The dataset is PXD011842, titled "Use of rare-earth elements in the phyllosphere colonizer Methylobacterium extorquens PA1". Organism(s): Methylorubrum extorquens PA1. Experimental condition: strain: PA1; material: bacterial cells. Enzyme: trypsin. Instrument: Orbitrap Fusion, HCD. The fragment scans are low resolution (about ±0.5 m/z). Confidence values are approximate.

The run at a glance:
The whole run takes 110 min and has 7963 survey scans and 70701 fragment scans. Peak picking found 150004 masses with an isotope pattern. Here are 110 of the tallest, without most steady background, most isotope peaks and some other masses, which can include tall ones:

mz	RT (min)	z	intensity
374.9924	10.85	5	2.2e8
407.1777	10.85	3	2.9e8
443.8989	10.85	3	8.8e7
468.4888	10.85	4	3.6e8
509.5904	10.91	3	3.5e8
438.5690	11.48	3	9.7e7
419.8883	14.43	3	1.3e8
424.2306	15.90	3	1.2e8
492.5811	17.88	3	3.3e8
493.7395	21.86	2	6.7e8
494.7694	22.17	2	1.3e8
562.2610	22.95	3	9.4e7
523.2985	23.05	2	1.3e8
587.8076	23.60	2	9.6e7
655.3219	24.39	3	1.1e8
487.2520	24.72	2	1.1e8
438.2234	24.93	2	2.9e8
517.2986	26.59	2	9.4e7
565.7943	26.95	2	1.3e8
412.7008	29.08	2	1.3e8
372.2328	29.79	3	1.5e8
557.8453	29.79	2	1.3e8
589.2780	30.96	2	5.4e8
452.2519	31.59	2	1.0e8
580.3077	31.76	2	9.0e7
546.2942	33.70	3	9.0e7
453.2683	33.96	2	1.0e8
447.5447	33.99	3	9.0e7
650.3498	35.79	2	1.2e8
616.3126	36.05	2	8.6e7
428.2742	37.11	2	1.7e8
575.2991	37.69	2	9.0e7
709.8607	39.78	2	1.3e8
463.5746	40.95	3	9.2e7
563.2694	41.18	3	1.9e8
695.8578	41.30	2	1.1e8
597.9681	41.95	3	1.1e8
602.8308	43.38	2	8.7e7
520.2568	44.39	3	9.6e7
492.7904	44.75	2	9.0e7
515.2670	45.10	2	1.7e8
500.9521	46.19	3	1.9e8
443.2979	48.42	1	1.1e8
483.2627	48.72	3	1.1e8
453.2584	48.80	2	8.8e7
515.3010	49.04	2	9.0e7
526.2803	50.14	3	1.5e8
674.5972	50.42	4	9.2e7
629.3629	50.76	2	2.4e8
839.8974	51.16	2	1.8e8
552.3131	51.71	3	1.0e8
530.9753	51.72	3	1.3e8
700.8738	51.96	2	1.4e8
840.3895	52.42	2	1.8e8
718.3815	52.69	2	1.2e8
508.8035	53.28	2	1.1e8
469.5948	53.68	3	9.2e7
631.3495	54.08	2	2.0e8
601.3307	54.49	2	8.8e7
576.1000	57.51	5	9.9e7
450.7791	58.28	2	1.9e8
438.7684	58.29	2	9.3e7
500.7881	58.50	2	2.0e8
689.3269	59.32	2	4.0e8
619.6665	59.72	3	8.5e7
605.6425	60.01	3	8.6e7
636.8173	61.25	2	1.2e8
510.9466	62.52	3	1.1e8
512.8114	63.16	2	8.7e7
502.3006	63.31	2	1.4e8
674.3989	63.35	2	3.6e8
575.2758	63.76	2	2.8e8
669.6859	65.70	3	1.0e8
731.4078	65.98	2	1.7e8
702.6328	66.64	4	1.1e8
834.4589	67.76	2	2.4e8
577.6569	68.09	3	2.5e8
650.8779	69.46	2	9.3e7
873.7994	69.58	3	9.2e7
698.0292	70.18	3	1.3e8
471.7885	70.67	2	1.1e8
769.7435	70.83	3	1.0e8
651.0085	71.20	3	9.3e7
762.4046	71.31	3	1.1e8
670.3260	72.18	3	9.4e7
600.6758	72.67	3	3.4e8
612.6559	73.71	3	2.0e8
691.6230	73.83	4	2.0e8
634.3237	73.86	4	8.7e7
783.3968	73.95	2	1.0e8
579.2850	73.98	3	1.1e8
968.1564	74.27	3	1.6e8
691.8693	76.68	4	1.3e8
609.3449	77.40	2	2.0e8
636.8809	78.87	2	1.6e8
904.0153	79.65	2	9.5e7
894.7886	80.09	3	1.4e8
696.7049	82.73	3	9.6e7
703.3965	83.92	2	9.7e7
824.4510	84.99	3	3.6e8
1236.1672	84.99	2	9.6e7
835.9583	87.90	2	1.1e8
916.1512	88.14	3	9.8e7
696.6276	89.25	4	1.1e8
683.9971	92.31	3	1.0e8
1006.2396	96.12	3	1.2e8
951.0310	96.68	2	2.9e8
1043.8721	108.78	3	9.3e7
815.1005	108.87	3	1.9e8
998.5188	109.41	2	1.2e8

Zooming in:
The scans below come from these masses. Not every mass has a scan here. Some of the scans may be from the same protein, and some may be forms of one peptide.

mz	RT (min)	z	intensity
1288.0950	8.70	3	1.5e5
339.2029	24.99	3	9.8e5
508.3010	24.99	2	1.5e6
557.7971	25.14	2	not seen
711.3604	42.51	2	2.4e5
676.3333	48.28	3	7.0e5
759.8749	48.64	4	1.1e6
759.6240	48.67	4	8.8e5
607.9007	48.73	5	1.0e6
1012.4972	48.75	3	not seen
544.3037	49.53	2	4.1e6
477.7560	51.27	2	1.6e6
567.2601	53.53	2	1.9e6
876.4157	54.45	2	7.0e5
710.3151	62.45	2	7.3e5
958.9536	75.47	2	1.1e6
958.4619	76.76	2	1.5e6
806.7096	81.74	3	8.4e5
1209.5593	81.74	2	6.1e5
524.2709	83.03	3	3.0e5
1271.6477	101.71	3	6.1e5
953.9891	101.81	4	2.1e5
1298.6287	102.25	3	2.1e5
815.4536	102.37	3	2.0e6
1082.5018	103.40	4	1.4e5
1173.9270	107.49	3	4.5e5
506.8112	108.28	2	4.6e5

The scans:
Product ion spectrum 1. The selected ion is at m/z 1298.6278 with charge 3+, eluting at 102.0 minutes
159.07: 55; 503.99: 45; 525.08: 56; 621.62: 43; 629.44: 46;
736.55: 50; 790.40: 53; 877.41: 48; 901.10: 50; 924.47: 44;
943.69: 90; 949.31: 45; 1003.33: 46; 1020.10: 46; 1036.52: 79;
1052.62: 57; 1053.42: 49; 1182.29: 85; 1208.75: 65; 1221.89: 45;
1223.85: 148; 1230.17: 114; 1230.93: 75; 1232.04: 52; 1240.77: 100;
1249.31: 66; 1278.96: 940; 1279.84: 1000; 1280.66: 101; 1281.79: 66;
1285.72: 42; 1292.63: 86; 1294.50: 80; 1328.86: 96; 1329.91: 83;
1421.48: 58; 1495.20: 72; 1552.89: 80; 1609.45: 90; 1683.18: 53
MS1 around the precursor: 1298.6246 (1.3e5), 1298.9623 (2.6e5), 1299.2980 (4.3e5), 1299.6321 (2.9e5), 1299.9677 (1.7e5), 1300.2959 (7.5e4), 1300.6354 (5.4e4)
Assignment: WGQSAFDNFSVVPPGTGIC[Carbamidomethyl]HQVNLEYLSQTVWTR [uncertain]
Source protein: Aconitate hydratase (Mchl_2862, B7KPW5, Methylorubrum extorquens), if the peptide is right
Fragment ions:
159.07: 55 = unassigned; 503.99: 45 = unassigned; 525.08: 56 = unassigned; 621.62: 43 = unassigned; 629.44: 46 = unassigned;
736.55: 50 = unassigned; 790.40: 53 = y6; 877.41: 48 = y7; 901.10: 50 = unassigned; 924.47: 44 = unassigned;
943.69: 90 = unassigned; 949.31: 45 = unassigned; 1003.33: 46 = unassigned; 1020.10: 46 = unassigned; 1036.52: 79 = b9-NH3;
1052.62: 57 = unassigned; 1053.42: 49 = unassigned; 1182.29: 85 = unassigned; 1208.75: 65 = unassigned; 1221.89: 45 = unassigned;
1223.85: 148 = unassigned; 1230.17: 114 = y21^2; 1230.93: 75 = unassigned; 1232.04: 52 = unassigned; 1240.77: 100 = unassigned;
1249.31: 66 = unassigned; 1278.96: 940 = y22^2; 1279.84: 1000 = unassigned; 1280.66: 101 = unassigned; 1281.79: 66 = unassigned;
1285.72: 42 = unassigned; 1292.63: 86 = prec-H2O^3; 1294.50: 80 = unassigned; 1328.86: 96 = unassigned; 1329.91: 83 = unassigned;
1421.48: 58 = y25^2; 1495.20: 72 = y26^2; 1552.89: 80 = b28^2; 1609.45: 90 = y28^2; 1683.18: 53 = y29^2

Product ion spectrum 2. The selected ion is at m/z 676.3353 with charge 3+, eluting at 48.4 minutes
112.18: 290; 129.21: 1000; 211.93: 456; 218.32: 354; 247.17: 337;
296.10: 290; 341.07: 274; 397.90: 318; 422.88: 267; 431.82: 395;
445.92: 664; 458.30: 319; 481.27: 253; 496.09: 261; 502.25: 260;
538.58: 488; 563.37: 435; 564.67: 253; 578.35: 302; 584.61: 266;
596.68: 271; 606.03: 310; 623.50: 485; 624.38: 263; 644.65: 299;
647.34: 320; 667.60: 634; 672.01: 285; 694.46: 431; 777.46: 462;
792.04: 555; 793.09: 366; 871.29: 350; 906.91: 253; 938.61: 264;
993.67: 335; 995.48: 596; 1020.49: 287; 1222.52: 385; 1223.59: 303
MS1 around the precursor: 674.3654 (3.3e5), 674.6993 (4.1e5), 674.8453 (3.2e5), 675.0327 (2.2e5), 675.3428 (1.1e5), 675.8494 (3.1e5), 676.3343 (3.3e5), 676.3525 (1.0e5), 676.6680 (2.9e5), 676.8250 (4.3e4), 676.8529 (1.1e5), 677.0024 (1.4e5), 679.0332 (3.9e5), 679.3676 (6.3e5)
Assignment: ATADHAPLLAAGEDASFQNK [probable]
Source protein: Peptidyl-tRNA hydrolase (pth, A9W5L3, Methylorubrum extorquens)
Fragment ions:
112.18: 290 = unassigned; 129.21: 1000 = y1-H2O; 211.93: 456 = unassigned; 218.32: 354 = unassigned; 247.17: 337 = unassigned;
296.10: 290 = unassigned; 341.07: 274 = b4-H2O; 397.90: 318 = unassigned; 422.88: 267 = unassigned; 431.82: 395 = unassigned;
445.92: 664 = b9^2; 458.30: 319 = unassigned; 481.27: 253 = b10^2; 496.09: 261 = b5; 502.25: 260 = unassigned;
538.58: 488 = unassigned; 563.37: 435 = unassigned; 564.67: 253 = unassigned; 578.35: 302 = unassigned; 584.61: 266 = unassigned;
596.68: 271 = unassigned; 606.03: 310 = unassigned; 623.50: 485 = y5; 624.38: 263 = y5 13C; 644.65: 299 = unassigned;
647.34: 320 = unassigned; 667.60: 634 = b14^2; 672.01: 285 = unassigned; 694.46: 431 = y6; 777.46: 462 = b8;
792.04: 555 = unassigned; 793.09: 366 = unassigned; 871.29: 350 = unassigned; 906.91: 253 = unassigned; 938.61: 264 = y8;
993.67: 335 = unassigned; 995.48: 596 = y9; 1020.49: 287 = unassigned; 1222.52: 385 = unassigned; 1223.59: 303 = unassigned

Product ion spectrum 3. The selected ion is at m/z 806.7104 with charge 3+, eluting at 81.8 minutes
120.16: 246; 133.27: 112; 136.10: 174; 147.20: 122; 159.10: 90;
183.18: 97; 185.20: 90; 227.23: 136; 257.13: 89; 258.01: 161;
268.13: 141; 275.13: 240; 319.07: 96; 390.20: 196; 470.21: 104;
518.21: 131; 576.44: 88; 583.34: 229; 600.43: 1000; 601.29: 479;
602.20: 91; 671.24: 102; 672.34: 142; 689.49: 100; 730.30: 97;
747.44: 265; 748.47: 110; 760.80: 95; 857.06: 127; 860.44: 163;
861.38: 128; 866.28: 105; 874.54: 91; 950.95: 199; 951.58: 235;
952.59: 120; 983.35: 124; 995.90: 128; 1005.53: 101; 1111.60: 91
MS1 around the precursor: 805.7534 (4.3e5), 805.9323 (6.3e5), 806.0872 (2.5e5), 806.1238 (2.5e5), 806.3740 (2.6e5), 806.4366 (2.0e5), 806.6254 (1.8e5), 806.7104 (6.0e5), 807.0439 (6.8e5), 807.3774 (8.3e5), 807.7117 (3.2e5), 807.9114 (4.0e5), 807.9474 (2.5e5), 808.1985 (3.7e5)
Assignment: ATISNMAPEYGATC[Carbamidomethyl]GFFPIDQK [probable]
Source protein: Aconitate hydratase (Mchl_2862, B7KPW5, Methylorubrum extorquens)
Fragment ions:
120.16: 246 = immonium F; 133.27: 112 = unassigned; 136.10: 174 = immonium Y; 147.20: 122 = y1; 159.10: 90 = unassigned;
183.18: 97 = unassigned; 185.20: 90 = unassigned; 227.23: 136 = unassigned; 257.13: 89 = unassigned; 258.01: 161 = unassigned;
268.13: 141 = b3-H2O; 275.13: 240 = y2; 319.07: 96 = unassigned; 390.20: 196 = y3; 470.21: 104 = b5-NH3;
518.21: 131 = unassigned; 576.44: 88 = unassigned; 583.34: 229 = y5-NH3; 600.43: 1000 = y5; 601.29: 479 = y5 13C;
602.20: 91 = unassigned; 671.24: 102 = unassigned; 672.34: 142 = b7-NH3; 689.49: 100 = b7; 730.30: 97 = unassigned;
747.44: 265 = y6; 748.47: 110 = y6 13C; 760.80: 95 = unassigned; 857.06: 127 = unassigned; 860.44: 163 = unassigned;
861.38: 128 = unassigned; 866.28: 105 = unassigned; 874.54: 91 = unassigned; 950.95: 199 = unassigned; 951.58: 235 = y8;
952.59: 120 = y8 13C; 983.35: 124 = unassigned; 995.90: 128 = unassigned; 1005.53: 101 = unassigned; 1111.60: 91 = y9

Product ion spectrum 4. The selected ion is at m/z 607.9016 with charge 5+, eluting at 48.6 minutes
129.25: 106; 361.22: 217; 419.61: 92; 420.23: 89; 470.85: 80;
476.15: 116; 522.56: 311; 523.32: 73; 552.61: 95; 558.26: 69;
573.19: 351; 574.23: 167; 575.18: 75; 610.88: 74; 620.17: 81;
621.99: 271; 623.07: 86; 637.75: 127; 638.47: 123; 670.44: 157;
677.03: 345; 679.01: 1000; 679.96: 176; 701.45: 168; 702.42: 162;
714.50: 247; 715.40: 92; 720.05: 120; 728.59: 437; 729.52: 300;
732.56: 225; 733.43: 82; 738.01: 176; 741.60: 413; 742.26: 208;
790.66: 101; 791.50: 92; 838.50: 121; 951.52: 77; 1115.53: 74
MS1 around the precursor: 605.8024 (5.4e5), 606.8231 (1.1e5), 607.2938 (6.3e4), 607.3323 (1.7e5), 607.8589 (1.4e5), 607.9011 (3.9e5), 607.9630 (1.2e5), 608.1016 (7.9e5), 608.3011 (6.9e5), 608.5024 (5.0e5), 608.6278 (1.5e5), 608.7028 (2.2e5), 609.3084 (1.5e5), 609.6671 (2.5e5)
Assignment: IKNQMVRDEAGNVVEGGWTLHQPDGER [secure]
Source protein: Aconitate hydratase (Mchl_2862, B7KPW5, Methylorubrum extorquens)
Fragment ions:
129.25: 106 = unassigned; 361.22: 217 = y3; 419.61: 92 = unassigned; 420.23: 89 = unassigned; 470.85: 80 = unassigned;
476.15: 116 = y4; 522.56: 311 = unassigned; 523.32: 73 = unassigned; 552.61: 95 = unassigned; 558.26: 69 = b9^2;
573.19: 351 = y5; 574.23: 167 = y5 13C; 575.18: 75 = unassigned; 610.88: 74 = y10-H2O^2; 620.17: 81 = y10^2;
621.99: 271 = b11^2; 623.07: 86 = unassigned; 637.75: 127 = unassigned; 638.47: 123 = unassigned; 670.44: 157 = unassigned;
677.03: 345 = y12^2; 679.01: 1000 = b12^2; 679.96: 176 = unassigned; 701.45: 168 = y6; 702.42: 162 = unassigned;
714.50: 247 = b6; 715.40: 92 = b6 13C; 720.05: 120 = unassigned; 728.59: 437 = b13^2; 729.52: 300 = unassigned;
732.56: 225 = y13-H2O^2; 733.43: 82 = unassigned; 738.01: 176 = unassigned; 741.60: 413 = y13^2; 742.26: 208 = unassigned;
790.66: 101 = unassigned; 791.50: 92 = unassigned; 838.50: 121 = y7; 951.52: 77 = y8; 1115.53: 74 = unassigned

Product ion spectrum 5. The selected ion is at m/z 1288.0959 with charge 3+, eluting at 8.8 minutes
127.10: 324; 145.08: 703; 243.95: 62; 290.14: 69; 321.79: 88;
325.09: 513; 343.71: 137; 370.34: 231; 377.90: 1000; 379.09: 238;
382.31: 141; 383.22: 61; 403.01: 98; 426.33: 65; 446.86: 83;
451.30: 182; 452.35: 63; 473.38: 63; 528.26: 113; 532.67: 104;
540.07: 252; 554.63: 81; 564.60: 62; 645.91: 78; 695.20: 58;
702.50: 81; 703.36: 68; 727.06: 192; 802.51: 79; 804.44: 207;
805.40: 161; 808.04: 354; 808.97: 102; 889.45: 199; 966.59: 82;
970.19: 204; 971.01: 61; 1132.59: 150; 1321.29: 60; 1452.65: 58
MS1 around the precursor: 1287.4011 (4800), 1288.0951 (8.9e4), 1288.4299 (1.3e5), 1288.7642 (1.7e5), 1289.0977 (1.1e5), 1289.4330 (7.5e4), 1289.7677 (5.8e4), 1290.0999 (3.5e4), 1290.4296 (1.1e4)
Assignment: no peptide assigned

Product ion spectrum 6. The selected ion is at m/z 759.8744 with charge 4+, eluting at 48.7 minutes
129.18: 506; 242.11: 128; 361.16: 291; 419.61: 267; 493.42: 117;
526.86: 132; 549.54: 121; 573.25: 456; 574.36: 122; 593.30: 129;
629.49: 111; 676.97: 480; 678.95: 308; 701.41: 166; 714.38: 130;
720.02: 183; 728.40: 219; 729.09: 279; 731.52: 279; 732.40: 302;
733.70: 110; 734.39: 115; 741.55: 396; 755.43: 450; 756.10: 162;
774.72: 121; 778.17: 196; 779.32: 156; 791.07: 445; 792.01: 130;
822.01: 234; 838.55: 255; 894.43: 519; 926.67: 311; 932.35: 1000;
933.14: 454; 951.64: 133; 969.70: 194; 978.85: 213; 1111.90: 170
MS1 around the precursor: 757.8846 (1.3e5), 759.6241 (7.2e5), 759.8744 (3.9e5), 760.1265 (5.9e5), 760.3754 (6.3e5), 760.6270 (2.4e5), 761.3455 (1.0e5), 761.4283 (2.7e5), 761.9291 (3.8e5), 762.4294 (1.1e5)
Assignment: IKNQMVRDEAGNVVEGGWTLHQPDGER as its M+1 isotope [probable]
Source protein: Aconitate hydratase (Mchl_2862, B7KPW5, Methylorubrum extorquens)
Fragment ions:
129.18: 506 = unassigned; 242.11: 128 = b2; 361.16: 291 = y3; 419.61: 267 = unassigned; 493.42: 117 = b8^2;
526.86: 132 = y9^2; 549.54: 121 = unassigned; 573.25: 456 = y5; 574.36: 122 = y5 13C; 593.30: 129 = b10^2;
629.49: 111 = unassigned; 676.97: 480 = y12^2; 678.95: 308 = b12^2; 701.41: 166 = y6; 714.38: 130 = b6;
720.02: 183 = unassigned; 728.40: 219 = b13^2; 729.09: 279 = unassigned; 731.52: 279 = unassigned; 732.40: 302 = unassigned;
733.70: 110 = b20^3; 734.39: 115 = unassigned; 741.55: 396 = y13^2; 755.43: 450 = prec-H2O^4; 756.10: 162 = unassigned;
774.72: 121 = unassigned; 778.17: 196 = b14^2; 779.32: 156 = unassigned; 791.07: 445 = y14^2; 792.01: 130 = unassigned;
822.01: 234 = b22^3; 838.55: 255 = y7; 894.43: 519 = y24^3; 926.67: 311 = unassigned; 932.35: 1000 = y25^3;
933.14: 454 = unassigned; 951.64: 133 = y8; 969.70: 194 = unassigned; 978.85: 213 = unassigned; 1111.90: 170 = unassigned

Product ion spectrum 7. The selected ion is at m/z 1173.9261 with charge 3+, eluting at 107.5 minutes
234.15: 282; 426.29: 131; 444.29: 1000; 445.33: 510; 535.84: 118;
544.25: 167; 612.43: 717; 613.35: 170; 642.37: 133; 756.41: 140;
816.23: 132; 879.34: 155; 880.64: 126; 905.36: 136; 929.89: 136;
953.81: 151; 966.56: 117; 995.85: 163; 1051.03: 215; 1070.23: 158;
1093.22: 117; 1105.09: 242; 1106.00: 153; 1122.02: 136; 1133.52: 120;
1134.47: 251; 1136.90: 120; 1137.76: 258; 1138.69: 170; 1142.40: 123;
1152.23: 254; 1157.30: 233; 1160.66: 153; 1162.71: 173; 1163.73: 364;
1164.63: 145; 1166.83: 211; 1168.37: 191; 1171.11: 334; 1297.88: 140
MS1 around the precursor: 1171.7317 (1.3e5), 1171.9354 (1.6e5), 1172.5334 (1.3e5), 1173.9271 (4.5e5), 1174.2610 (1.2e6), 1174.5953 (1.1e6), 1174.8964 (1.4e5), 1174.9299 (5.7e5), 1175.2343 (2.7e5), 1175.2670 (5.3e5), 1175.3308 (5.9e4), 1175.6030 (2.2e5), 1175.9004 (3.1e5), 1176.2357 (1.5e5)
Assignment: SGLQASLDALGFNLVGFGC[Carbamidomethyl]TTC[Carbamidomethyl]IGNSGPLPAPISK [probable]
Source protein: Aconitate hydratase (Mchl_2862, B7KPW5, Methylorubrum extorquens)
Fragment ions:
234.15: 282 = y2; 426.29: 131 = y4-H2O; 444.29: 1000 = y4; 445.33: 510 = unassigned; 535.84: 118 = unassigned;
544.25: 167 = b6; 612.43: 717 = y6; 613.35: 170 = y6 13C; 642.37: 133 = unassigned; 756.41: 140 = y15^2;
816.23: 132 = unassigned; 879.34: 155 = unassigned; 880.64: 126 = unassigned; 905.36: 136 = unassigned; 929.89: 136 = unassigned;
953.81: 151 = unassigned; 966.56: 117 = y10; 995.85: 163 = unassigned; 1051.03: 215 = unassigned; 1070.23: 158 = unassigned;
1093.22: 117 = unassigned; 1105.09: 242 = unassigned; 1106.00: 153 = unassigned; 1122.02: 136 = unassigned; 1133.52: 120 = unassigned;
1134.47: 251 = unassigned; 1136.90: 120 = unassigned; 1137.76: 258 = y12; 1138.69: 170 = y12 13C; 1142.40: 123 = unassigned;
1152.23: 254 = unassigned; 1157.30: 233 = unassigned; 1160.66: 153 = b12; 1162.71: 173 = unassigned; 1163.73: 364 = unassigned;
1164.63: 145 = unassigned; 1166.83: 211 = unassigned; 1168.37: 191 = unassigned; 1171.11: 334 = unassigned; 1297.88: 140 = unassigned

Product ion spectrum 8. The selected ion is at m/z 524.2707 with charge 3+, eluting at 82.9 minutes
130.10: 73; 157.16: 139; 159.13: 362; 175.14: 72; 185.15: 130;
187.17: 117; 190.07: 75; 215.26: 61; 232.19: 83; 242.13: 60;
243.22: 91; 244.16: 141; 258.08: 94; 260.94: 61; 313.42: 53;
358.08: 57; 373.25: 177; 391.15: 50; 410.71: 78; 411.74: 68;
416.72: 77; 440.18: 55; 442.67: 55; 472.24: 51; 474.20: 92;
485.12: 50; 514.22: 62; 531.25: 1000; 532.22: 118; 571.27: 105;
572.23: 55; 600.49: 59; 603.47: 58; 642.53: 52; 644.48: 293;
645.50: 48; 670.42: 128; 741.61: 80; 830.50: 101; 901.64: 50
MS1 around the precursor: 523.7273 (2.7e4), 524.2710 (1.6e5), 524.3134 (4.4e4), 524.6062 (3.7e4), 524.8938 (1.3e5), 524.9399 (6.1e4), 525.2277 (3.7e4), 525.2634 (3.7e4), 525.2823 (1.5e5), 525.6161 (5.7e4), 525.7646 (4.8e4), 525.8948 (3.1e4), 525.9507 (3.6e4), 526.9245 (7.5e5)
Assignment: ADIEAAVAWLGNQGR [secure]
Source protein: Aconitate hydratase (Mchl_2862, B7KPW5, Methylorubrum extorquens)
Fragment ions:
130.10: 73 = unassigned; 157.16: 139 = y1-H2O; 159.13: 362 = immonium W; 175.14: 72 = y1; 185.15: 130 = unassigned;
187.17: 117 = b2; 190.07: 75 = unassigned; 215.26: 61 = unassigned; 232.19: 83 = y2; 242.13: 60 = unassigned;
243.22: 91 = unassigned; 244.16: 141 = unassigned; 258.08: 94 = unassigned; 260.94: 61 = unassigned; 313.42: 53 = unassigned;
358.08: 57 = unassigned; 373.25: 177 = unassigned; 391.15: 50 = unassigned; 410.71: 78 = unassigned; 411.74: 68 = unassigned;
416.72: 77 = unassigned; 440.18: 55 = unassigned; 442.67: 55 = unassigned; 472.24: 51 = unassigned; 474.20: 92 = y4;
485.12: 50 = unassigned; 514.22: 62 = y5-NH3; 531.25: 1000 = y5; 532.22: 118 = y5 13C; 571.27: 105 = b6;
572.23: 55 = unassigned; 600.49: 59 = unassigned; 603.47: 58 = unassigned; 642.53: 52 = unassigned; 644.48: 293 = y6;
645.50: 48 = y6 13C; 670.42: 128 = b7; 741.61: 80 = y14-H2O^2 or b8; 830.50: 101 = y7; 901.64: 50 = y8

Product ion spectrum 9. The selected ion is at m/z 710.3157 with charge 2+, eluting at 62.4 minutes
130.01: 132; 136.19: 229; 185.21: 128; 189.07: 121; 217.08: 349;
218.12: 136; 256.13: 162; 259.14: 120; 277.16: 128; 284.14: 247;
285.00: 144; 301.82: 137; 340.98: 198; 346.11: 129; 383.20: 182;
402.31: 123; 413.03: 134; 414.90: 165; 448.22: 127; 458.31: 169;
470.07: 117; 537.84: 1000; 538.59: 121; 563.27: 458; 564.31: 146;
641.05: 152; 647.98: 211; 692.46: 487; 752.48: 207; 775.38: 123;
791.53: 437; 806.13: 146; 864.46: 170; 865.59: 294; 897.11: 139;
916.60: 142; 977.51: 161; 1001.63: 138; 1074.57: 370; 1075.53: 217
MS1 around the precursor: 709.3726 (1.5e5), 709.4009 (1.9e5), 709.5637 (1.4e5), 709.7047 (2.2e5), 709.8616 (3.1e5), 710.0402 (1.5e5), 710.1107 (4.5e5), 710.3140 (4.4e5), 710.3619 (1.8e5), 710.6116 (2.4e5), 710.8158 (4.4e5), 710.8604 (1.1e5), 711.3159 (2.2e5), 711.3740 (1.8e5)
Assignment: SEEPWVEDLC[Carbamidomethyl]R [secure]
Source protein: Peptidyl-tRNA hydrolase (pth, A9W5L3, Methylorubrum extorquens)
Fragment ions:
130.01: 132 = unassigned; 136.19: 229 = unassigned; 185.21: 128 = unassigned; 189.07: 121 = a2; 217.08: 349 = b2;
218.12: 136 = unassigned; 256.13: 162 = unassigned; 259.14: 120 = unassigned; 277.16: 128 = unassigned; 284.14: 247 = unassigned;
285.00: 144 = unassigned; 301.82: 137 = unassigned; 340.98: 198 = unassigned; 346.11: 129 = b3; 383.20: 182 = unassigned;
402.31: 123 = unassigned; 413.03: 134 = unassigned; 414.90: 165 = unassigned; 448.22: 127 = y3; 458.31: 169 = unassigned;
470.07: 117 = unassigned; 537.84: 1000 = y8^2; 538.59: 121 = unassigned; 563.27: 458 = y4; 564.31: 146 = y4 13C;
641.05: 152 = unassigned; 647.98: 211 = unassigned; 692.46: 487 = y5; 752.48: 207 = unassigned; 775.38: 123 = unassigned;
791.53: 437 = y6; 806.13: 146 = unassigned; 864.46: 170 = unassigned; 865.59: 294 = unassigned; 897.11: 139 = unassigned;
916.60: 142 = unassigned; 977.51: 161 = y7; 1001.63: 138 = unassigned; 1074.57: 370 = y8; 1075.53: 217 = y8 13C

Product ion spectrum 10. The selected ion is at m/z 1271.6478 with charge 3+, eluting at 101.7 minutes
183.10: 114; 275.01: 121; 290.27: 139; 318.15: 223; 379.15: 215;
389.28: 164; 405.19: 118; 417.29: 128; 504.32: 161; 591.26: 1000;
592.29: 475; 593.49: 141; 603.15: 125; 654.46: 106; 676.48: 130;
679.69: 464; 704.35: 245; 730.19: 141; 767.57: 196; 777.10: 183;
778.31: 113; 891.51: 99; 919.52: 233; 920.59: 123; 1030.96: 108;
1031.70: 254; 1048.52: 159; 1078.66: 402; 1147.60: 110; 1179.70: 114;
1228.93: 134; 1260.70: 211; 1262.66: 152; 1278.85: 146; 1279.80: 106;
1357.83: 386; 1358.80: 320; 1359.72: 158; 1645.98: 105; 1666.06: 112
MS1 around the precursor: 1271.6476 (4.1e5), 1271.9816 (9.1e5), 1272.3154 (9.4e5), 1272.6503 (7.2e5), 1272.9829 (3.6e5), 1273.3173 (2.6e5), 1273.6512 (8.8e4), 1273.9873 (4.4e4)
Assignment: TAALELATHGITVNC[Carbamidomethyl]ISPGYVWTPLVESQIPDTMK [probable]
Source protein: D-beta-hydroxybutyrate dehydrogenase (hbd, Q6TN87, Methylorubrum extorquens)
Fragment ions:
183.10: 114 = unassigned; 275.01: 121 = unassigned; 290.27: 139 = unassigned; 318.15: 223 = unassigned; 379.15: 215 = y3;
389.28: 164 = unassigned; 405.19: 118 = unassigned; 417.29: 128 = unassigned; 504.32: 161 = unassigned; 591.26: 1000 = y5;
592.29: 475 = y5 13C; 593.49: 141 = unassigned; 603.15: 125 = unassigned; 654.46: 106 = unassigned; 676.48: 130 = unassigned;
679.69: 464 = y12^2; 704.35: 245 = y6; 730.19: 141 = y13^2; 767.57: 196 = unassigned; 777.10: 183 = b15^2;
778.31: 113 = unassigned; 891.51: 99 = unassigned; 919.52: 233 = y8; 920.59: 123 = y8 13C; 1030.96: 108 = y18^2;
1031.70: 254 = unassigned; 1048.52: 159 = y9; 1078.66: 402 = b11; 1147.60: 110 = y10; 1179.70: 114 = b12;
1228.93: 134 = b23^2; 1260.70: 211 = y11; 1262.66: 152 = unassigned; 1278.85: 146 = b13; 1279.80: 106 = b13 13C;
1357.83: 386 = y12; 1358.80: 320 = y12 13C; 1359.72: 158 = unassigned; 1645.98: 105 = unassigned; 1666.06: 112 = b16

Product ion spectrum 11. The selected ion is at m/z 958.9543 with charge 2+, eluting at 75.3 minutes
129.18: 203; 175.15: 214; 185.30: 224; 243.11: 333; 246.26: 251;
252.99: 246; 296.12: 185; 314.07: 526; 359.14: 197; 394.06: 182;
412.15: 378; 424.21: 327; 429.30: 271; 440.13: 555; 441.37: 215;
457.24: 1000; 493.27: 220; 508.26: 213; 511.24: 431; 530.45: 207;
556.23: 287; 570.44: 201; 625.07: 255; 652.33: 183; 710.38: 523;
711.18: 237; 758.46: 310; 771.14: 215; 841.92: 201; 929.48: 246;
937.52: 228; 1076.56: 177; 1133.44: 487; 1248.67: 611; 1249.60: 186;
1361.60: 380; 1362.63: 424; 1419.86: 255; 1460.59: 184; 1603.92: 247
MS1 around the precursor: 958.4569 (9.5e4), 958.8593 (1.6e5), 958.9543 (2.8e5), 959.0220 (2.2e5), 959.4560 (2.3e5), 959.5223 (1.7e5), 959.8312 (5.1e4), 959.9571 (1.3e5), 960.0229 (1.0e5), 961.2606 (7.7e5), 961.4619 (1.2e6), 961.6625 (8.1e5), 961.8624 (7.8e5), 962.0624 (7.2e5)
Assignment: DGANVVLN[Deamidated]GFGNPEDIER [probable]
Source protein: D-beta-hydroxybutyrate dehydrogenase (hbd, Q6TN87, Methylorubrum extorquens)
Fragment ions:
129.18: 203 = unassigned; 175.15: 214 = y1; 185.30: 224 = unassigned; 243.11: 333 = unassigned; 246.26: 251 = unassigned;
252.99: 246 = unassigned; 296.12: 185 = unassigned; 314.07: 526 = unassigned; 359.14: 197 = unassigned; 394.06: 182 = unassigned;
412.15: 378 = unassigned; 424.21: 327 = unassigned; 429.30: 271 = a5; 440.13: 555 = b5-NH3; 441.37: 215 = unassigned;
457.24: 1000 = b5; 493.27: 220 = unassigned; 508.26: 213 = unassigned; 511.24: 431 = unassigned; 530.45: 207 = unassigned;
556.23: 287 = b6; 570.44: 201 = unassigned; 625.07: 255 = y11^2; 652.33: 183 = b7-NH3; 710.38: 523 = unassigned;
711.18: 237 = unassigned; 758.46: 310 = y6; 771.14: 215 = unassigned; 841.92: 201 = unassigned; 929.48: 246 = y8;
937.52: 228 = unassigned; 1076.56: 177 = y9; 1133.44: 487 = y10; 1248.67: 611 = y11; 1249.60: 186 = y11 13C;
1361.60: 380 = y12; 1362.63: 424 = unassigned; 1419.86: 255 = unassigned; 1460.59: 184 = y13; 1603.92: 247 = unassigned

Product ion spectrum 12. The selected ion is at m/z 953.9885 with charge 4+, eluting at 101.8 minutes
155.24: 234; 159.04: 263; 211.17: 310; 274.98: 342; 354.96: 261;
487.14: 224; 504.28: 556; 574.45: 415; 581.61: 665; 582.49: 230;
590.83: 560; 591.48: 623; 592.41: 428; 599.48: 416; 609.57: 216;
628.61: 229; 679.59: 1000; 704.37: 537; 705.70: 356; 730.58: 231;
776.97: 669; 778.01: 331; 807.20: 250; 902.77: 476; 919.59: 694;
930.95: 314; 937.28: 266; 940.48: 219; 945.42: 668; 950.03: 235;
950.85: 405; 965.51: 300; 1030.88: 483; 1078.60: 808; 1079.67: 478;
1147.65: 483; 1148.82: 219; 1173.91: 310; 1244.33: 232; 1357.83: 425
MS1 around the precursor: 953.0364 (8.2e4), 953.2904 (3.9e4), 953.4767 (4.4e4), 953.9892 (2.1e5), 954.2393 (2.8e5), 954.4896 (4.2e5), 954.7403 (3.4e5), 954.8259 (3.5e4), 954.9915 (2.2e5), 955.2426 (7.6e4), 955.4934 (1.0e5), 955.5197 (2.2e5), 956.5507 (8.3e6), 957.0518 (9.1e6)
The same neutral mass as scan 10, at another charge and at about the same time. The peaks in common include that scan's b15^2, y5, y6, y8, y10, y12, y12^2 and y18^2.
Assignment: TAALELATHGITVNC[Carbamidomethyl]ISPGYVWTPLVESQIPDTMK [probable]
Source protein: D-beta-hydroxybutyrate dehydrogenase (hbd, Q6TN87, Methylorubrum extorquens)
Fragment ions:
155.24: 234 = b2-H2O; 159.04: 263 = immonium W; 211.17: 310 = unassigned; 274.98: 342 = unassigned; 354.96: 261 = unassigned;
487.14: 224 = unassigned; 504.28: 556 = unassigned; 574.45: 415 = unassigned; 581.61: 665 = unassigned; 582.49: 230 = unassigned;
590.83: 560 = unassigned; 591.48: 623 = y5; 592.41: 428 = unassigned; 599.48: 416 = b6; 609.57: 216 = unassigned;
628.61: 229 = unassigned; 679.59: 1000 = y12^2; 704.37: 537 = y6; 705.70: 356 = unassigned; 730.58: 231 = unassigned;
776.97: 669 = b15^2; 778.01: 331 = unassigned; 807.20: 250 = unassigned; 902.77: 476 = unassigned; 919.59: 694 = y8;
930.95: 314 = unassigned; 937.28: 266 = unassigned; 940.48: 219 = unassigned; 945.42: 668 = unassigned; 950.03: 235 = unassigned;
950.85: 405 = unassigned; 965.51: 300 = b10; 1030.88: 483 = y18^2; 1078.60: 808 = b11; 1079.67: 478 = b11 13C;
1147.65: 483 = y10; 1148.82: 219 = y10 13C; 1173.91: 310 = unassigned; 1244.33: 232 = unassigned; 1357.83: 425 = y12

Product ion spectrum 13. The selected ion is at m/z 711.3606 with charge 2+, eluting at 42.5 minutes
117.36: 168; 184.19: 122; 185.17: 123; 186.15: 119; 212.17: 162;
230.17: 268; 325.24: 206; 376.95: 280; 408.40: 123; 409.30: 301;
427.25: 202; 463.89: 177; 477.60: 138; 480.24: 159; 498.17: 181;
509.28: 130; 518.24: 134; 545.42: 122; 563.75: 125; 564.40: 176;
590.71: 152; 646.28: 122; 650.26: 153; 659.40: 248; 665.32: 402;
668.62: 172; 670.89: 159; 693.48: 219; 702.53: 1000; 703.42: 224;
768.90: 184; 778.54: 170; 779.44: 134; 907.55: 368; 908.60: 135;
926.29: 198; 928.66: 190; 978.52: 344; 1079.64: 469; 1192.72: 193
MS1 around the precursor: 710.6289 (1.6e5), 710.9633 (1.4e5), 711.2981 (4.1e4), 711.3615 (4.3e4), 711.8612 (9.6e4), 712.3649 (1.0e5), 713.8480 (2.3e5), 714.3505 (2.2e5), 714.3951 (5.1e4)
Assignment: QTLTAEITSADGSK [secure]
Source protein: Aconitate hydratase (Mchl_2862, B7KPW5, Methylorubrum extorquens)
Fragment ions:
117.36: 168 = unassigned; 184.19: 122 = unassigned; 185.17: 123 = unassigned; 186.15: 119 = unassigned; 212.17: 162 = b2-H2O;
230.17: 268 = b2; 325.24: 206 = b3-H2O; 376.95: 280 = unassigned; 408.40: 123 = unassigned; 409.30: 301 = unassigned;
427.25: 202 = b4-NH3; 463.89: 177 = unassigned; 477.60: 138 = unassigned; 480.24: 159 = unassigned; 498.17: 181 = unassigned;
509.28: 130 = unassigned; 518.24: 134 = unassigned; 545.42: 122 = unassigned; 563.75: 125 = unassigned; 564.40: 176 = y6;
590.71: 152 = unassigned; 646.28: 122 = unassigned; 650.26: 153 = unassigned; 659.40: 248 = unassigned; 665.32: 402 = y7;
668.62: 172 = unassigned; 670.89: 159 = unassigned; 693.48: 219 = unassigned; 702.53: 1000 = prec-H2O^2; 703.42: 224 = unassigned;
768.90: 184 = unassigned; 778.54: 170 = y8; 779.44: 134 = unassigned; 907.55: 368 = y9; 908.60: 135 = y9 13C;
926.29: 198 = unassigned; 928.66: 190 = b9-NH3; 978.52: 344 = y10; 1079.64: 469 = y11; 1192.72: 193 = y12

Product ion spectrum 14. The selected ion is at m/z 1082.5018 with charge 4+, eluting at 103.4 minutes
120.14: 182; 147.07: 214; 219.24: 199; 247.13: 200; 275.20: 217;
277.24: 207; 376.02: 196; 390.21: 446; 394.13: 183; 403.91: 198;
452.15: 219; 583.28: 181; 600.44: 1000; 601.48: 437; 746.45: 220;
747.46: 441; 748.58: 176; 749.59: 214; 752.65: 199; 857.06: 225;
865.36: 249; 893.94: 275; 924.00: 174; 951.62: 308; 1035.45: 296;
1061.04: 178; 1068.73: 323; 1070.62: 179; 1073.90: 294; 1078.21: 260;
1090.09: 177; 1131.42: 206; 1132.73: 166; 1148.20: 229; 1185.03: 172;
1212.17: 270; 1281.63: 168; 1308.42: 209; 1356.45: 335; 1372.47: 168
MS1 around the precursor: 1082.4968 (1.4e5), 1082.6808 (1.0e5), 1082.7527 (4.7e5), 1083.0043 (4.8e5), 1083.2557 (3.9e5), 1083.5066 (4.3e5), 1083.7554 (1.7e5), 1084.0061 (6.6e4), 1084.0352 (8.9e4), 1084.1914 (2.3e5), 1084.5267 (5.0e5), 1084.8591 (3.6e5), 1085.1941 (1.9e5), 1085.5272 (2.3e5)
Compared with scan 3, the neutral mass is about 1908.87 Da heavier. Recurring here: that scan's y1, y2, y3, y5, y6 and y8.
Assignment: FVEFYGPGLDDMPVADRATISNMAPEYGATC[Carbamidomethyl]GFFPIDQK [probable]
Source protein: Aconitate hydratase (Mchl_2862, B7KPW5, Methylorubrum extorquens)
Fragment ions:
120.14: 182 = immonium F; 147.07: 214 = y1; 219.24: 199 = a2; 247.13: 200 = b2; 275.20: 217 = y2;
277.24: 207 = unassigned; 376.02: 196 = b3; 390.21: 446 = y3; 394.13: 183 = unassigned; 403.91: 198 = unassigned;
452.15: 219 = unassigned; 583.28: 181 = y5-NH3; 600.44: 1000 = y5; 601.48: 437 = y5 13C; 746.45: 220 = unassigned;
747.46: 441 = y6; 748.58: 176 = y6 13C; 749.59: 214 = unassigned; 752.65: 199 = y13^2; 857.06: 225 = unassigned;
865.36: 249 = y15^2; 893.94: 275 = unassigned; 924.00: 174 = unassigned; 951.62: 308 = y8; 1035.45: 296 = unassigned;
1061.04: 178 = unassigned; 1068.73: 323 = unassigned; 1070.62: 179 = unassigned; 1073.90: 294 = unassigned; 1078.21: 260 = prec-H2O^4;
1090.09: 177 = unassigned; 1131.42: 206 = unassigned; 1132.73: 166 = b21-H2O^2; 1148.20: 229 = unassigned; 1185.03: 172 = unassigned;
1212.17: 270 = unassigned; 1281.63: 168 = unassigned; 1308.42: 209 = unassigned; 1356.45: 335 = unassigned; 1372.47: 168 = unassigned

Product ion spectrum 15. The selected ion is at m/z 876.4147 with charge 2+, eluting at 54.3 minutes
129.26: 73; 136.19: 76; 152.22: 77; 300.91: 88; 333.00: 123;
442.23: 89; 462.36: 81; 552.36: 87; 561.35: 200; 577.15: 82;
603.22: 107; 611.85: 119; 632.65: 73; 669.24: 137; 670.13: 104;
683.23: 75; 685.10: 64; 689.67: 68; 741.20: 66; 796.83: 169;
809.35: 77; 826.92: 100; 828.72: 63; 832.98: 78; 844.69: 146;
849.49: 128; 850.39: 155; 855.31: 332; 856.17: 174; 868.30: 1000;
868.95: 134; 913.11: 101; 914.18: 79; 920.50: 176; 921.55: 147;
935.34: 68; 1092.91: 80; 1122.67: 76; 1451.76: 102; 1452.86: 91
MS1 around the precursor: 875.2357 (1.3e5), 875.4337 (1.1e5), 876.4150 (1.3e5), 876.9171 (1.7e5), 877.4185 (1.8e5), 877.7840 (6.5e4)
Assignment: unknown

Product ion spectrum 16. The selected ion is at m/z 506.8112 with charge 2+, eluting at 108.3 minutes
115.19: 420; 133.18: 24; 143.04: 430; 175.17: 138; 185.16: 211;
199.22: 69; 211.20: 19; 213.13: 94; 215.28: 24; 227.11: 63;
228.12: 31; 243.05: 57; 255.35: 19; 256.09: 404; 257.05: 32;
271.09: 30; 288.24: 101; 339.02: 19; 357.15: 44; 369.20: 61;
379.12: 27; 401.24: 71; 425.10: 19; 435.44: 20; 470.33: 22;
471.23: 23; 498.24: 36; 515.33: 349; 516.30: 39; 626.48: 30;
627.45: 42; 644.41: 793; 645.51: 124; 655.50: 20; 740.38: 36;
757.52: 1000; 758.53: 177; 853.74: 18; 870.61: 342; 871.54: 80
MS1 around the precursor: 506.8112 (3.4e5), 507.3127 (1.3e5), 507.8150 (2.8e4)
Assignment: [Carbamyl]-VILENLLR [probable]
Source protein: Aconitate hydratase (Mchl_2862, B7KPW5, Methylorubrum extorquens)
Fragment ions:
115.19: 420 = a1; 133.18: 24 = unassigned; 143.04: 430 = b1; 175.17: 138 = y1; 185.16: 211 = unassigned;
199.22: 69 = unassigned; 211.20: 19 = unassigned; 213.13: 94 = unassigned; 215.28: 24 = unassigned; 227.11: 63 = unassigned;
228.12: 31 = unassigned; 243.05: 57 = unassigned; 255.35: 19 = unassigned; 256.09: 404 = b2; 257.05: 32 = unassigned;
271.09: 30 = y2-NH3; 288.24: 101 = y2; 339.02: 19 = unassigned; 357.15: 44 = unassigned; 369.20: 61 = b3;
379.12: 27 = unassigned; 401.24: 71 = y3; 425.10: 19 = unassigned; 435.44: 20 = unassigned; 470.33: 22 = a4;
471.23: 23 = unassigned; 498.24: 36 = unassigned; 515.33: 349 = y4; 516.30: 39 = y4 13C; 626.48: 30 = y5-H2O;
627.45: 42 = y5-NH3; 644.41: 793 = y5; 645.51: 124 = y5 13C; 655.50: 20 = unassigned; 740.38: 36 = y6-NH3;
757.52: 1000 = y6; 758.53: 177 = y6 13C; 853.74: 18 = unassigned; 870.61: 342 = y7; 871.54: 80 = y7 13C

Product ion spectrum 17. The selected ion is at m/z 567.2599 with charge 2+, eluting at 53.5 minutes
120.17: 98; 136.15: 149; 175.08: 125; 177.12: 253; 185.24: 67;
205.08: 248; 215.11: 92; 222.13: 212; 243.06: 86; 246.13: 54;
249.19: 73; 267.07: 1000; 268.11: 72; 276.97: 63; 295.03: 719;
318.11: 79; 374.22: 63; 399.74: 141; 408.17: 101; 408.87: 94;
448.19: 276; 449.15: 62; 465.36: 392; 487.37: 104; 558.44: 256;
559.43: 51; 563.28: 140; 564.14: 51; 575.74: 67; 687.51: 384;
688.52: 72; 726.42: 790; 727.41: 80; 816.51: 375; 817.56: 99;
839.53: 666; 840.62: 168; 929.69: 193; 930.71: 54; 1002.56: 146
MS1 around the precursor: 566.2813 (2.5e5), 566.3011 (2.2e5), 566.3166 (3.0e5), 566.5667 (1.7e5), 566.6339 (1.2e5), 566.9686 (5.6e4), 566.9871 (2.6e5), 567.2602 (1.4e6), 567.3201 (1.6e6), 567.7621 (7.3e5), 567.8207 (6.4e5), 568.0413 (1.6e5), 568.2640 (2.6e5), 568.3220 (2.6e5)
Assignment: MYIYDAAMR [secure]
Source protein: Aconitate hydratase (Mchl_2862, B7KPW5, Methylorubrum extorquens)
Fragment ions:
120.17: 98 = unassigned; 136.15: 149 = immonium Y; 175.08: 125 = y1; 177.12: 253 = unassigned; 185.24: 67 = unassigned;
205.08: 248 = unassigned; 215.11: 92 = unassigned; 222.13: 212 = unassigned; 243.06: 86 = unassigned; 246.13: 54 = unassigned;
249.19: 73 = unassigned; 267.07: 1000 = a2; 268.11: 72 = unassigned; 276.97: 63 = b2-H2O; 295.03: 719 = b2;
318.11: 79 = unassigned; 374.22: 63 = unassigned; 399.74: 141 = unassigned; 408.17: 101 = b3; 408.87: 94 = unassigned;
448.19: 276 = y4; 449.15: 62 = y4 13C; 465.36: 392 = unassigned; 487.37: 104 = unassigned; 558.44: 256 = prec-H2O^2;
559.43: 51 = unassigned; 563.28: 140 = y5; 564.14: 51 = y5 13C; 575.74: 67 = unassigned; 687.51: 384 = unassigned;
688.52: 72 = unassigned; 726.42: 790 = y6; 727.41: 80 = y6 13C; 816.51: 375 = unassigned; 817.56: 99 = unassigned;
839.53: 666 = y7; 840.62: 168 = y7 13C; 929.69: 193 = unassigned; 930.71: 54 = unassigned; 1002.56: 146 = y8

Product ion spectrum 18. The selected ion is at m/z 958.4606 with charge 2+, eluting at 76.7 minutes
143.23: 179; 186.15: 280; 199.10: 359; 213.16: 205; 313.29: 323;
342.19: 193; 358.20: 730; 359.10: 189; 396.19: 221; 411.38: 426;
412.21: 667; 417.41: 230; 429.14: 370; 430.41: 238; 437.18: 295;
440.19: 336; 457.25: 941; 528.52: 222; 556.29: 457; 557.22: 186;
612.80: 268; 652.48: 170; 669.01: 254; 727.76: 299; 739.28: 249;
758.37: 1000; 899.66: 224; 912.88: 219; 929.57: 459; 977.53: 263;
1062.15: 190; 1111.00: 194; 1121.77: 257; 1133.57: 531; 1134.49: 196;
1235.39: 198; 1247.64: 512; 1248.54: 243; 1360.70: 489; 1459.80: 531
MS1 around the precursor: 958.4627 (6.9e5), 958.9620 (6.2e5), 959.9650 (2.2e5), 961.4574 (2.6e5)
Relative to scan 11, the neutral mass is about 0.99 Da lighter. The peaks in common include that scan's b5, b6, y6, y8 and y10.
Assignment: DGANVVLNGFGNPEDIER [probable]
Source protein: D-beta-hydroxybutyrate dehydrogenase (hbd, Q6TN87, Methylorubrum extorquens)
Fragment ions:
143.23: 179 = unassigned; 186.15: 280 = unassigned; 199.10: 359 = unassigned; 213.16: 205 = unassigned; 313.29: 323 = unassigned;
342.19: 193 = unassigned; 358.20: 730 = b4; 359.10: 189 = b4 13C; 396.19: 221 = unassigned; 411.38: 426 = unassigned;
412.21: 667 = unassigned; 417.41: 230 = y3; 429.14: 370 = unassigned; 430.41: 238 = unassigned; 437.18: 295 = unassigned;
440.19: 336 = b5-NH3; 457.25: 941 = b5; 528.52: 222 = unassigned; 556.29: 457 = b6; 557.22: 186 = b6 13C;
612.80: 268 = unassigned; 652.48: 170 = b7-NH3; 669.01: 254 = unassigned; 727.76: 299 = unassigned; 739.28: 249 = unassigned;
758.37: 1000 = y6; 899.66: 224 = unassigned; 912.88: 219 = unassigned; 929.57: 459 = y8; 977.53: 263 = unassigned;
1062.15: 190 = unassigned; 1111.00: 194 = unassigned; 1121.77: 257 = unassigned; 1133.57: 531 = y10; 1134.49: 196 = y10 13C;
1235.39: 198 = unassigned; 1247.64: 512 = y11; 1248.54: 243 = y11 13C; 1360.70: 489 = y12; 1459.80: 531 = y13

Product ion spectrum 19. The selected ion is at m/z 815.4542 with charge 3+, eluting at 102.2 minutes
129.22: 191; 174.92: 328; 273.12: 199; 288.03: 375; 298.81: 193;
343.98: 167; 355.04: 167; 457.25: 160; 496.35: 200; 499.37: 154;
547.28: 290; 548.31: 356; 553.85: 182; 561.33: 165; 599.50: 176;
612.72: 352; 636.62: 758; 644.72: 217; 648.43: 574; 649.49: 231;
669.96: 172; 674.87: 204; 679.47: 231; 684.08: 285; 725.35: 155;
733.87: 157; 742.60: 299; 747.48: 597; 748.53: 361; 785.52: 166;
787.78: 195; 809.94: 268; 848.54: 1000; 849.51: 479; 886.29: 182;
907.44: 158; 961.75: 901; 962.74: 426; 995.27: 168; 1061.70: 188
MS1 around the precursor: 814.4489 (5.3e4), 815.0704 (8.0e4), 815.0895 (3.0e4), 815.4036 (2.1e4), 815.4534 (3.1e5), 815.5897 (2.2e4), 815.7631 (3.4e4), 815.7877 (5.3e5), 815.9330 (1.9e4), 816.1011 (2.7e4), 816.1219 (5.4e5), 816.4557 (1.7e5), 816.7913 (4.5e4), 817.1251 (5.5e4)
Assignment: LSGKLPEGTTATDLVLTVTQMLR [secure]
Source protein: Aconitate hydratase (Mchl_2862, B7KPW5, Methylorubrum extorquens)
Fragment ions:
129.22: 191 = unassigned; 174.92: 328 = y1; 273.12: 199 = unassigned; 288.03: 375 = y2; 298.81: 193 = b6^2;
343.98: 167 = unassigned; 355.04: 167 = unassigned; 457.25: 160 = unassigned; 496.35: 200 = unassigned; 499.37: 154 = b5;
547.28: 290 = y4; 548.31: 356 = unassigned; 553.85: 182 = unassigned; 561.33: 165 = unassigned; 599.50: 176 = unassigned;
612.72: 352 = unassigned; 636.62: 758 = b13^2; 644.72: 217 = unassigned; 648.43: 574 = y5; 649.49: 231 = y5 13C;
669.96: 172 = unassigned; 674.87: 204 = unassigned; 679.47: 231 = unassigned; 684.08: 285 = b14-H2O^2; 725.35: 155 = b7;
733.87: 157 = unassigned; 742.60: 299 = b15^2; 747.48: 597 = y6; 748.53: 361 = y6 13C; 785.52: 166 = unassigned;
787.78: 195 = unassigned; 809.94: 268 = unassigned; 848.54: 1000 = y7; 849.51: 479 = unassigned; 886.29: 182 = unassigned;
907.44: 158 = unassigned; 961.75: 901 = y8; 962.74: 426 = y8 13C; 995.27: 168 = unassigned; 1061.70: 188 = unassigned

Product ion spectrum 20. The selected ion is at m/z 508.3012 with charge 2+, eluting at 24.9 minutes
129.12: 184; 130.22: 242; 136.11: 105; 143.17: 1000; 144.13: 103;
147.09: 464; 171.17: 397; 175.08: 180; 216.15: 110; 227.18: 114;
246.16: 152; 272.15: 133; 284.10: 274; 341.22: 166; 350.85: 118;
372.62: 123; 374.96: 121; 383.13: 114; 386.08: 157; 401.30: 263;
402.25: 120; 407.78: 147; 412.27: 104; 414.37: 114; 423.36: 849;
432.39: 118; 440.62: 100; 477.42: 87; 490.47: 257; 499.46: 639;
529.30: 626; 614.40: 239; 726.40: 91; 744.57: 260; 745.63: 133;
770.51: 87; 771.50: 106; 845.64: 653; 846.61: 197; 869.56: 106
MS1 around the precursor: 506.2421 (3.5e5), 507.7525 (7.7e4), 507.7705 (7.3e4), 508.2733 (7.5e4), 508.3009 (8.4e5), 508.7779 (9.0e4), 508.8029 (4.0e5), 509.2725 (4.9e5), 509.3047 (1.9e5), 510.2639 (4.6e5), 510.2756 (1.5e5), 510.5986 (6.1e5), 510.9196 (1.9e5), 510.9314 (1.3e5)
Assignment: GLTSKPWVK [secure]
Source protein: Aconitate hydratase (Mchl_2862, B7KPW5, Methylorubrum extorquens)
Fragment ions:
129.12: 184 = y1-H2O; 130.22: 242 = unassigned; 136.11: 105 = unassigned; 143.17: 1000 = a2; 144.13: 103 = unassigned;
147.09: 464 = y1; 171.17: 397 = b2; 175.08: 180 = unassigned; 216.15: 110 = unassigned; 227.18: 114 = unassigned;
246.16: 152 = y2; 272.15: 133 = b3; 284.10: 274 = unassigned; 341.22: 166 = b4-H2O; 350.85: 118 = unassigned;
372.62: 123 = y6^2; 374.96: 121 = unassigned; 383.13: 114 = unassigned; 386.08: 157 = unassigned; 401.30: 263 = unassigned;
402.25: 120 = unassigned; 407.78: 147 = unassigned; 412.27: 104 = unassigned; 414.37: 114 = unassigned; 423.36: 849 = y7^2;
432.39: 118 = y3; 440.62: 100 = unassigned; 477.42: 87 = unassigned; 490.47: 257 = unassigned; 499.46: 639 = prec-H2O^2;
529.30: 626 = y4; 614.40: 239 = unassigned; 726.40: 91 = y6-H2O; 744.57: 260 = y6; 745.63: 133 = y6 13C;
770.51: 87 = b7; 771.50: 106 = unassigned; 845.64: 653 = y7; 846.61: 197 = y7 13C; 869.56: 106 = b8

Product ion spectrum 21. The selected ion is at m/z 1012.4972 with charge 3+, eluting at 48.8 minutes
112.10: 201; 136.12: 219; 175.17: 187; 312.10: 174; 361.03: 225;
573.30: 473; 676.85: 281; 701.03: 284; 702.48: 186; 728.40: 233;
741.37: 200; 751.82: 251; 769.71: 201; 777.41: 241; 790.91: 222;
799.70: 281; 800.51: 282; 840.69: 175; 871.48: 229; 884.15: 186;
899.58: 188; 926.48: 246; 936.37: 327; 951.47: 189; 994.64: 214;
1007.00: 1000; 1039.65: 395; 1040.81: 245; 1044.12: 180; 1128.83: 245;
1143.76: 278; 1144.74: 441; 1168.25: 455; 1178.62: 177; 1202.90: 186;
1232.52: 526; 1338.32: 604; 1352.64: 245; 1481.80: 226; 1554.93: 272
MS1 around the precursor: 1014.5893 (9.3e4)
The same neutral mass as scan 4, in a different charge state and at about the same time. Shared peaks include scan 4's b13^2, y3, y5, y8, y12^2 and y13^2.
Assignment: IKNQMVRDEAGNVVEGGWTLHQPDGER [probable]
Source protein: Aconitate hydratase (Mchl_2862, B7KPW5, Methylorubrum extorquens)
Fragment ions:
112.10: 201 = unassigned; 136.12: 219 = unassigned; 175.17: 187 = y1; 312.10: 174 = unassigned; 361.03: 225 = y3;
573.30: 473 = y5; 676.85: 281 = y12^2; 701.03: 284 = unassigned; 702.48: 186 = unassigned; 728.40: 233 = b13^2;
741.37: 200 = y13^2; 751.82: 251 = unassigned; 769.71: 201 = unassigned; 777.41: 241 = unassigned; 790.91: 222 = y14^2;
799.70: 281 = unassigned; 800.51: 282 = unassigned; 840.69: 175 = y15^2; 871.48: 229 = unassigned; 884.15: 186 = unassigned;
899.58: 188 = b17^2; 926.48: 246 = unassigned; 936.37: 327 = unassigned; 951.47: 189 = y8; 994.64: 214 = unassigned;
1007.00: 1000 = unassigned; 1039.65: 395 = unassigned; 1040.81: 245 = unassigned; 1044.12: 180 = unassigned; 1128.83: 245 = unassigned;
1143.76: 278 = unassigned; 1144.74: 441 = unassigned; 1168.25: 455 = b21^2; 1178.62: 177 = unassigned; 1202.90: 186 = unassigned;
1232.52: 526 = b22^2; 1338.32: 604 = b24^2; 1352.64: 245 = y12; 1481.80: 226 = y13; 1554.93: 272 = b14

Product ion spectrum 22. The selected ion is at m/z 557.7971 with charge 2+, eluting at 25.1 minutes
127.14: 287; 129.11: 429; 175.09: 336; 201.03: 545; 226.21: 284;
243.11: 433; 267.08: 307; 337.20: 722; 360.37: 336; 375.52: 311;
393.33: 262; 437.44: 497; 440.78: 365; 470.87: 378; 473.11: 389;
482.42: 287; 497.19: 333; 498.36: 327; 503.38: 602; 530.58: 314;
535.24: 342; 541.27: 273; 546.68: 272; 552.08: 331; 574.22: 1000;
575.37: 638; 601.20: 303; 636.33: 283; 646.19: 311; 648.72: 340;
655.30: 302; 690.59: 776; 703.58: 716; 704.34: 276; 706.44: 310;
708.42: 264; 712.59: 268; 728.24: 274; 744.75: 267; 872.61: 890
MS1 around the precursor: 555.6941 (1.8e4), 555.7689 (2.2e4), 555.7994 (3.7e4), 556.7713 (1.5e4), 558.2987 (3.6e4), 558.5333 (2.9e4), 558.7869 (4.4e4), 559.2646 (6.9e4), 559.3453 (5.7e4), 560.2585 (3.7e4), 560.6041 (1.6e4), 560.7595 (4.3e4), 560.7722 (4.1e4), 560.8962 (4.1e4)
Assignment: LEAQVAGAEAR [secure]
Source protein: Efflux RND transporter periplasmic adaptor subunit (KEC54_25175, A0AAX3WGF4, Methylorubrum extorquens)
Fragment ions:
127.14: 287 = unassigned; 129.11: 429 = unassigned; 175.09: 336 = y1; 201.03: 545 = unassigned; 226.21: 284 = unassigned;
243.11: 433 = b2; 267.08: 307 = unassigned; 337.20: 722 = y7^2; 360.37: 336 = unassigned; 375.52: 311 = unassigned;
393.33: 262 = unassigned; 437.44: 497 = unassigned; 440.78: 365 = unassigned; 470.87: 378 = unassigned; 473.11: 389 = unassigned;
482.42: 287 = unassigned; 497.19: 333 = unassigned; 498.36: 327 = unassigned; 503.38: 602 = y5; 530.58: 314 = unassigned;
535.24: 342 = unassigned; 541.27: 273 = b5; 546.68: 272 = unassigned; 552.08: 331 = unassigned; 574.22: 1000 = y6;
575.37: 638 = unassigned; 601.20: 303 = unassigned; 636.33: 283 = unassigned; 646.19: 311 = unassigned; 648.72: 340 = unassigned;
655.30: 302 = unassigned; 690.59: 776 = unassigned; 703.58: 716 = unassigned; 704.34: 276 = unassigned; 706.44: 310 = unassigned;
708.42: 264 = unassigned; 712.59: 268 = unassigned; 728.24: 274 = unassigned; 744.75: 267 = unassigned; 872.61: 890 = y9

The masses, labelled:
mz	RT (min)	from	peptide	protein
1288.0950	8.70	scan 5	not assigned	-
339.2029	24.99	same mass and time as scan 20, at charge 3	GLTSKPWVK	Aconitate hydratase (B7KPW5)
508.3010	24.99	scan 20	GLTSKPWVK	Aconitate hydratase (B7KPW5)
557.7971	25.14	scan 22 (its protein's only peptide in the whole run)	LEAQVAGAEAR	Efflux RND transporter periplasmic adaptor subunit (A0AAX3WGF4) (rests on one peptide)
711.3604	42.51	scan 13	QTLTAEITSADGSK	Aconitate hydratase (B7KPW5)
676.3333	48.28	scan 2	ATADHAPLLAAGEDASFQNK	pth
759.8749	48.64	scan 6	IKNQMVRDEAGNVVEGGWTLHQPDGER as its M+1 isotope	Aconitate hydratase (B7KPW5)
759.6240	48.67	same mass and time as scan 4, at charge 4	IKNQMVRDEAGNVVEGGWTLHQPDGER	Aconitate hydratase (B7KPW5)
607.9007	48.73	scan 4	IKNQMVRDEAGNVVEGGWTLHQPDGER	Aconitate hydratase (B7KPW5)
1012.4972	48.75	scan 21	IKNQMVRDEAGNVVEGGWTLHQPDGER	Aconitate hydratase (B7KPW5)
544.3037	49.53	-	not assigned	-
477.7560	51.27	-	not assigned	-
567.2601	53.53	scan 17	MYIYDAAMR	Aconitate hydratase (B7KPW5)
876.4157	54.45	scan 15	not assigned	-
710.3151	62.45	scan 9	SEEPWVEDLC[Carbamidomethyl]R	pth
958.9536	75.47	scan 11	DGANVVLN[Deamidated]GFGNPEDIER	hbd
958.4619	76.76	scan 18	DGANVVLNGFGNPEDIER	hbd
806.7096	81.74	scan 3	ATISNMAPEYGATC[Carbamidomethyl]GFFPIDQK	Aconitate hydratase (B7KPW5)
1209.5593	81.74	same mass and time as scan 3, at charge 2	ATISNMAPEYGATC[Carbamidomethyl]GFFPIDQK	Aconitate hydratase (B7KPW5)
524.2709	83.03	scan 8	ADIEAAVAWLGNQGR	Aconitate hydratase (B7KPW5)
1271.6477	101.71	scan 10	TAALELATHGITVNC[Carbamidomethyl]ISPGYVWTPLVESQIPDTMK	hbd
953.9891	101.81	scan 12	TAALELATHGITVNC[Carbamidomethyl]ISPGYVWTPLVESQIPDTMK	hbd
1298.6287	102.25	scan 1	WGQSAFDNFSVVPPGTGIC[Carbamidomethyl]HQVNLEYLSQTVWTR (uncertain)	Aconitate hydratase (B7KPW5), if the peptide is right
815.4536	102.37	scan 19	LSGKLPEGTTATDLVLTVTQMLR	Aconitate hydratase (B7KPW5)
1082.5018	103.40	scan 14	FVEFYGPGLDDMPVADRATISNMAPEYGATC[Carbamidomethyl]GFFPIDQK	Aconitate hydratase (B7KPW5)
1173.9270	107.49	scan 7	SGLQASLDALGFNLVGFGC[Carbamidomethyl]TTC[Carbamidomethyl]IGNSGPLPAPISK	Aconitate hydratase (B7KPW5)
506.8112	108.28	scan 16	[Carbamyl]-VILENLLR	Aconitate hydratase (B7KPW5)

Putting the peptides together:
- Scans 2 and 9: 2 peptides of Peptidyl-tRNA hydrolase (pth, A9W5L3, Methylorubrum extorquens). These scans cover residues 152-182 of its 210 residues.
- Scans 3, 4, 6, 7, 8, 13, 14, 16, 17, 19, 20 and 21: 10 peptides of Aconitate hydratase (Mchl_2862, B7KPW5, Methylorubrum extorquens). These scans cover residues 45-52, 62-76, 256-278, 286-324, 459-467, 484-518, 728-763 and 853-866 of its 899 residues. Scan 1 may belong here too.
- Scans 10, 11, 12 and 18: 2 peptides of D-beta-hydroxybutyrate dehydrogenase (hbd, Q6TN87, Methylorubrum extorquens). These scans cover residues 28-45 and 169-203 of its 261 residues.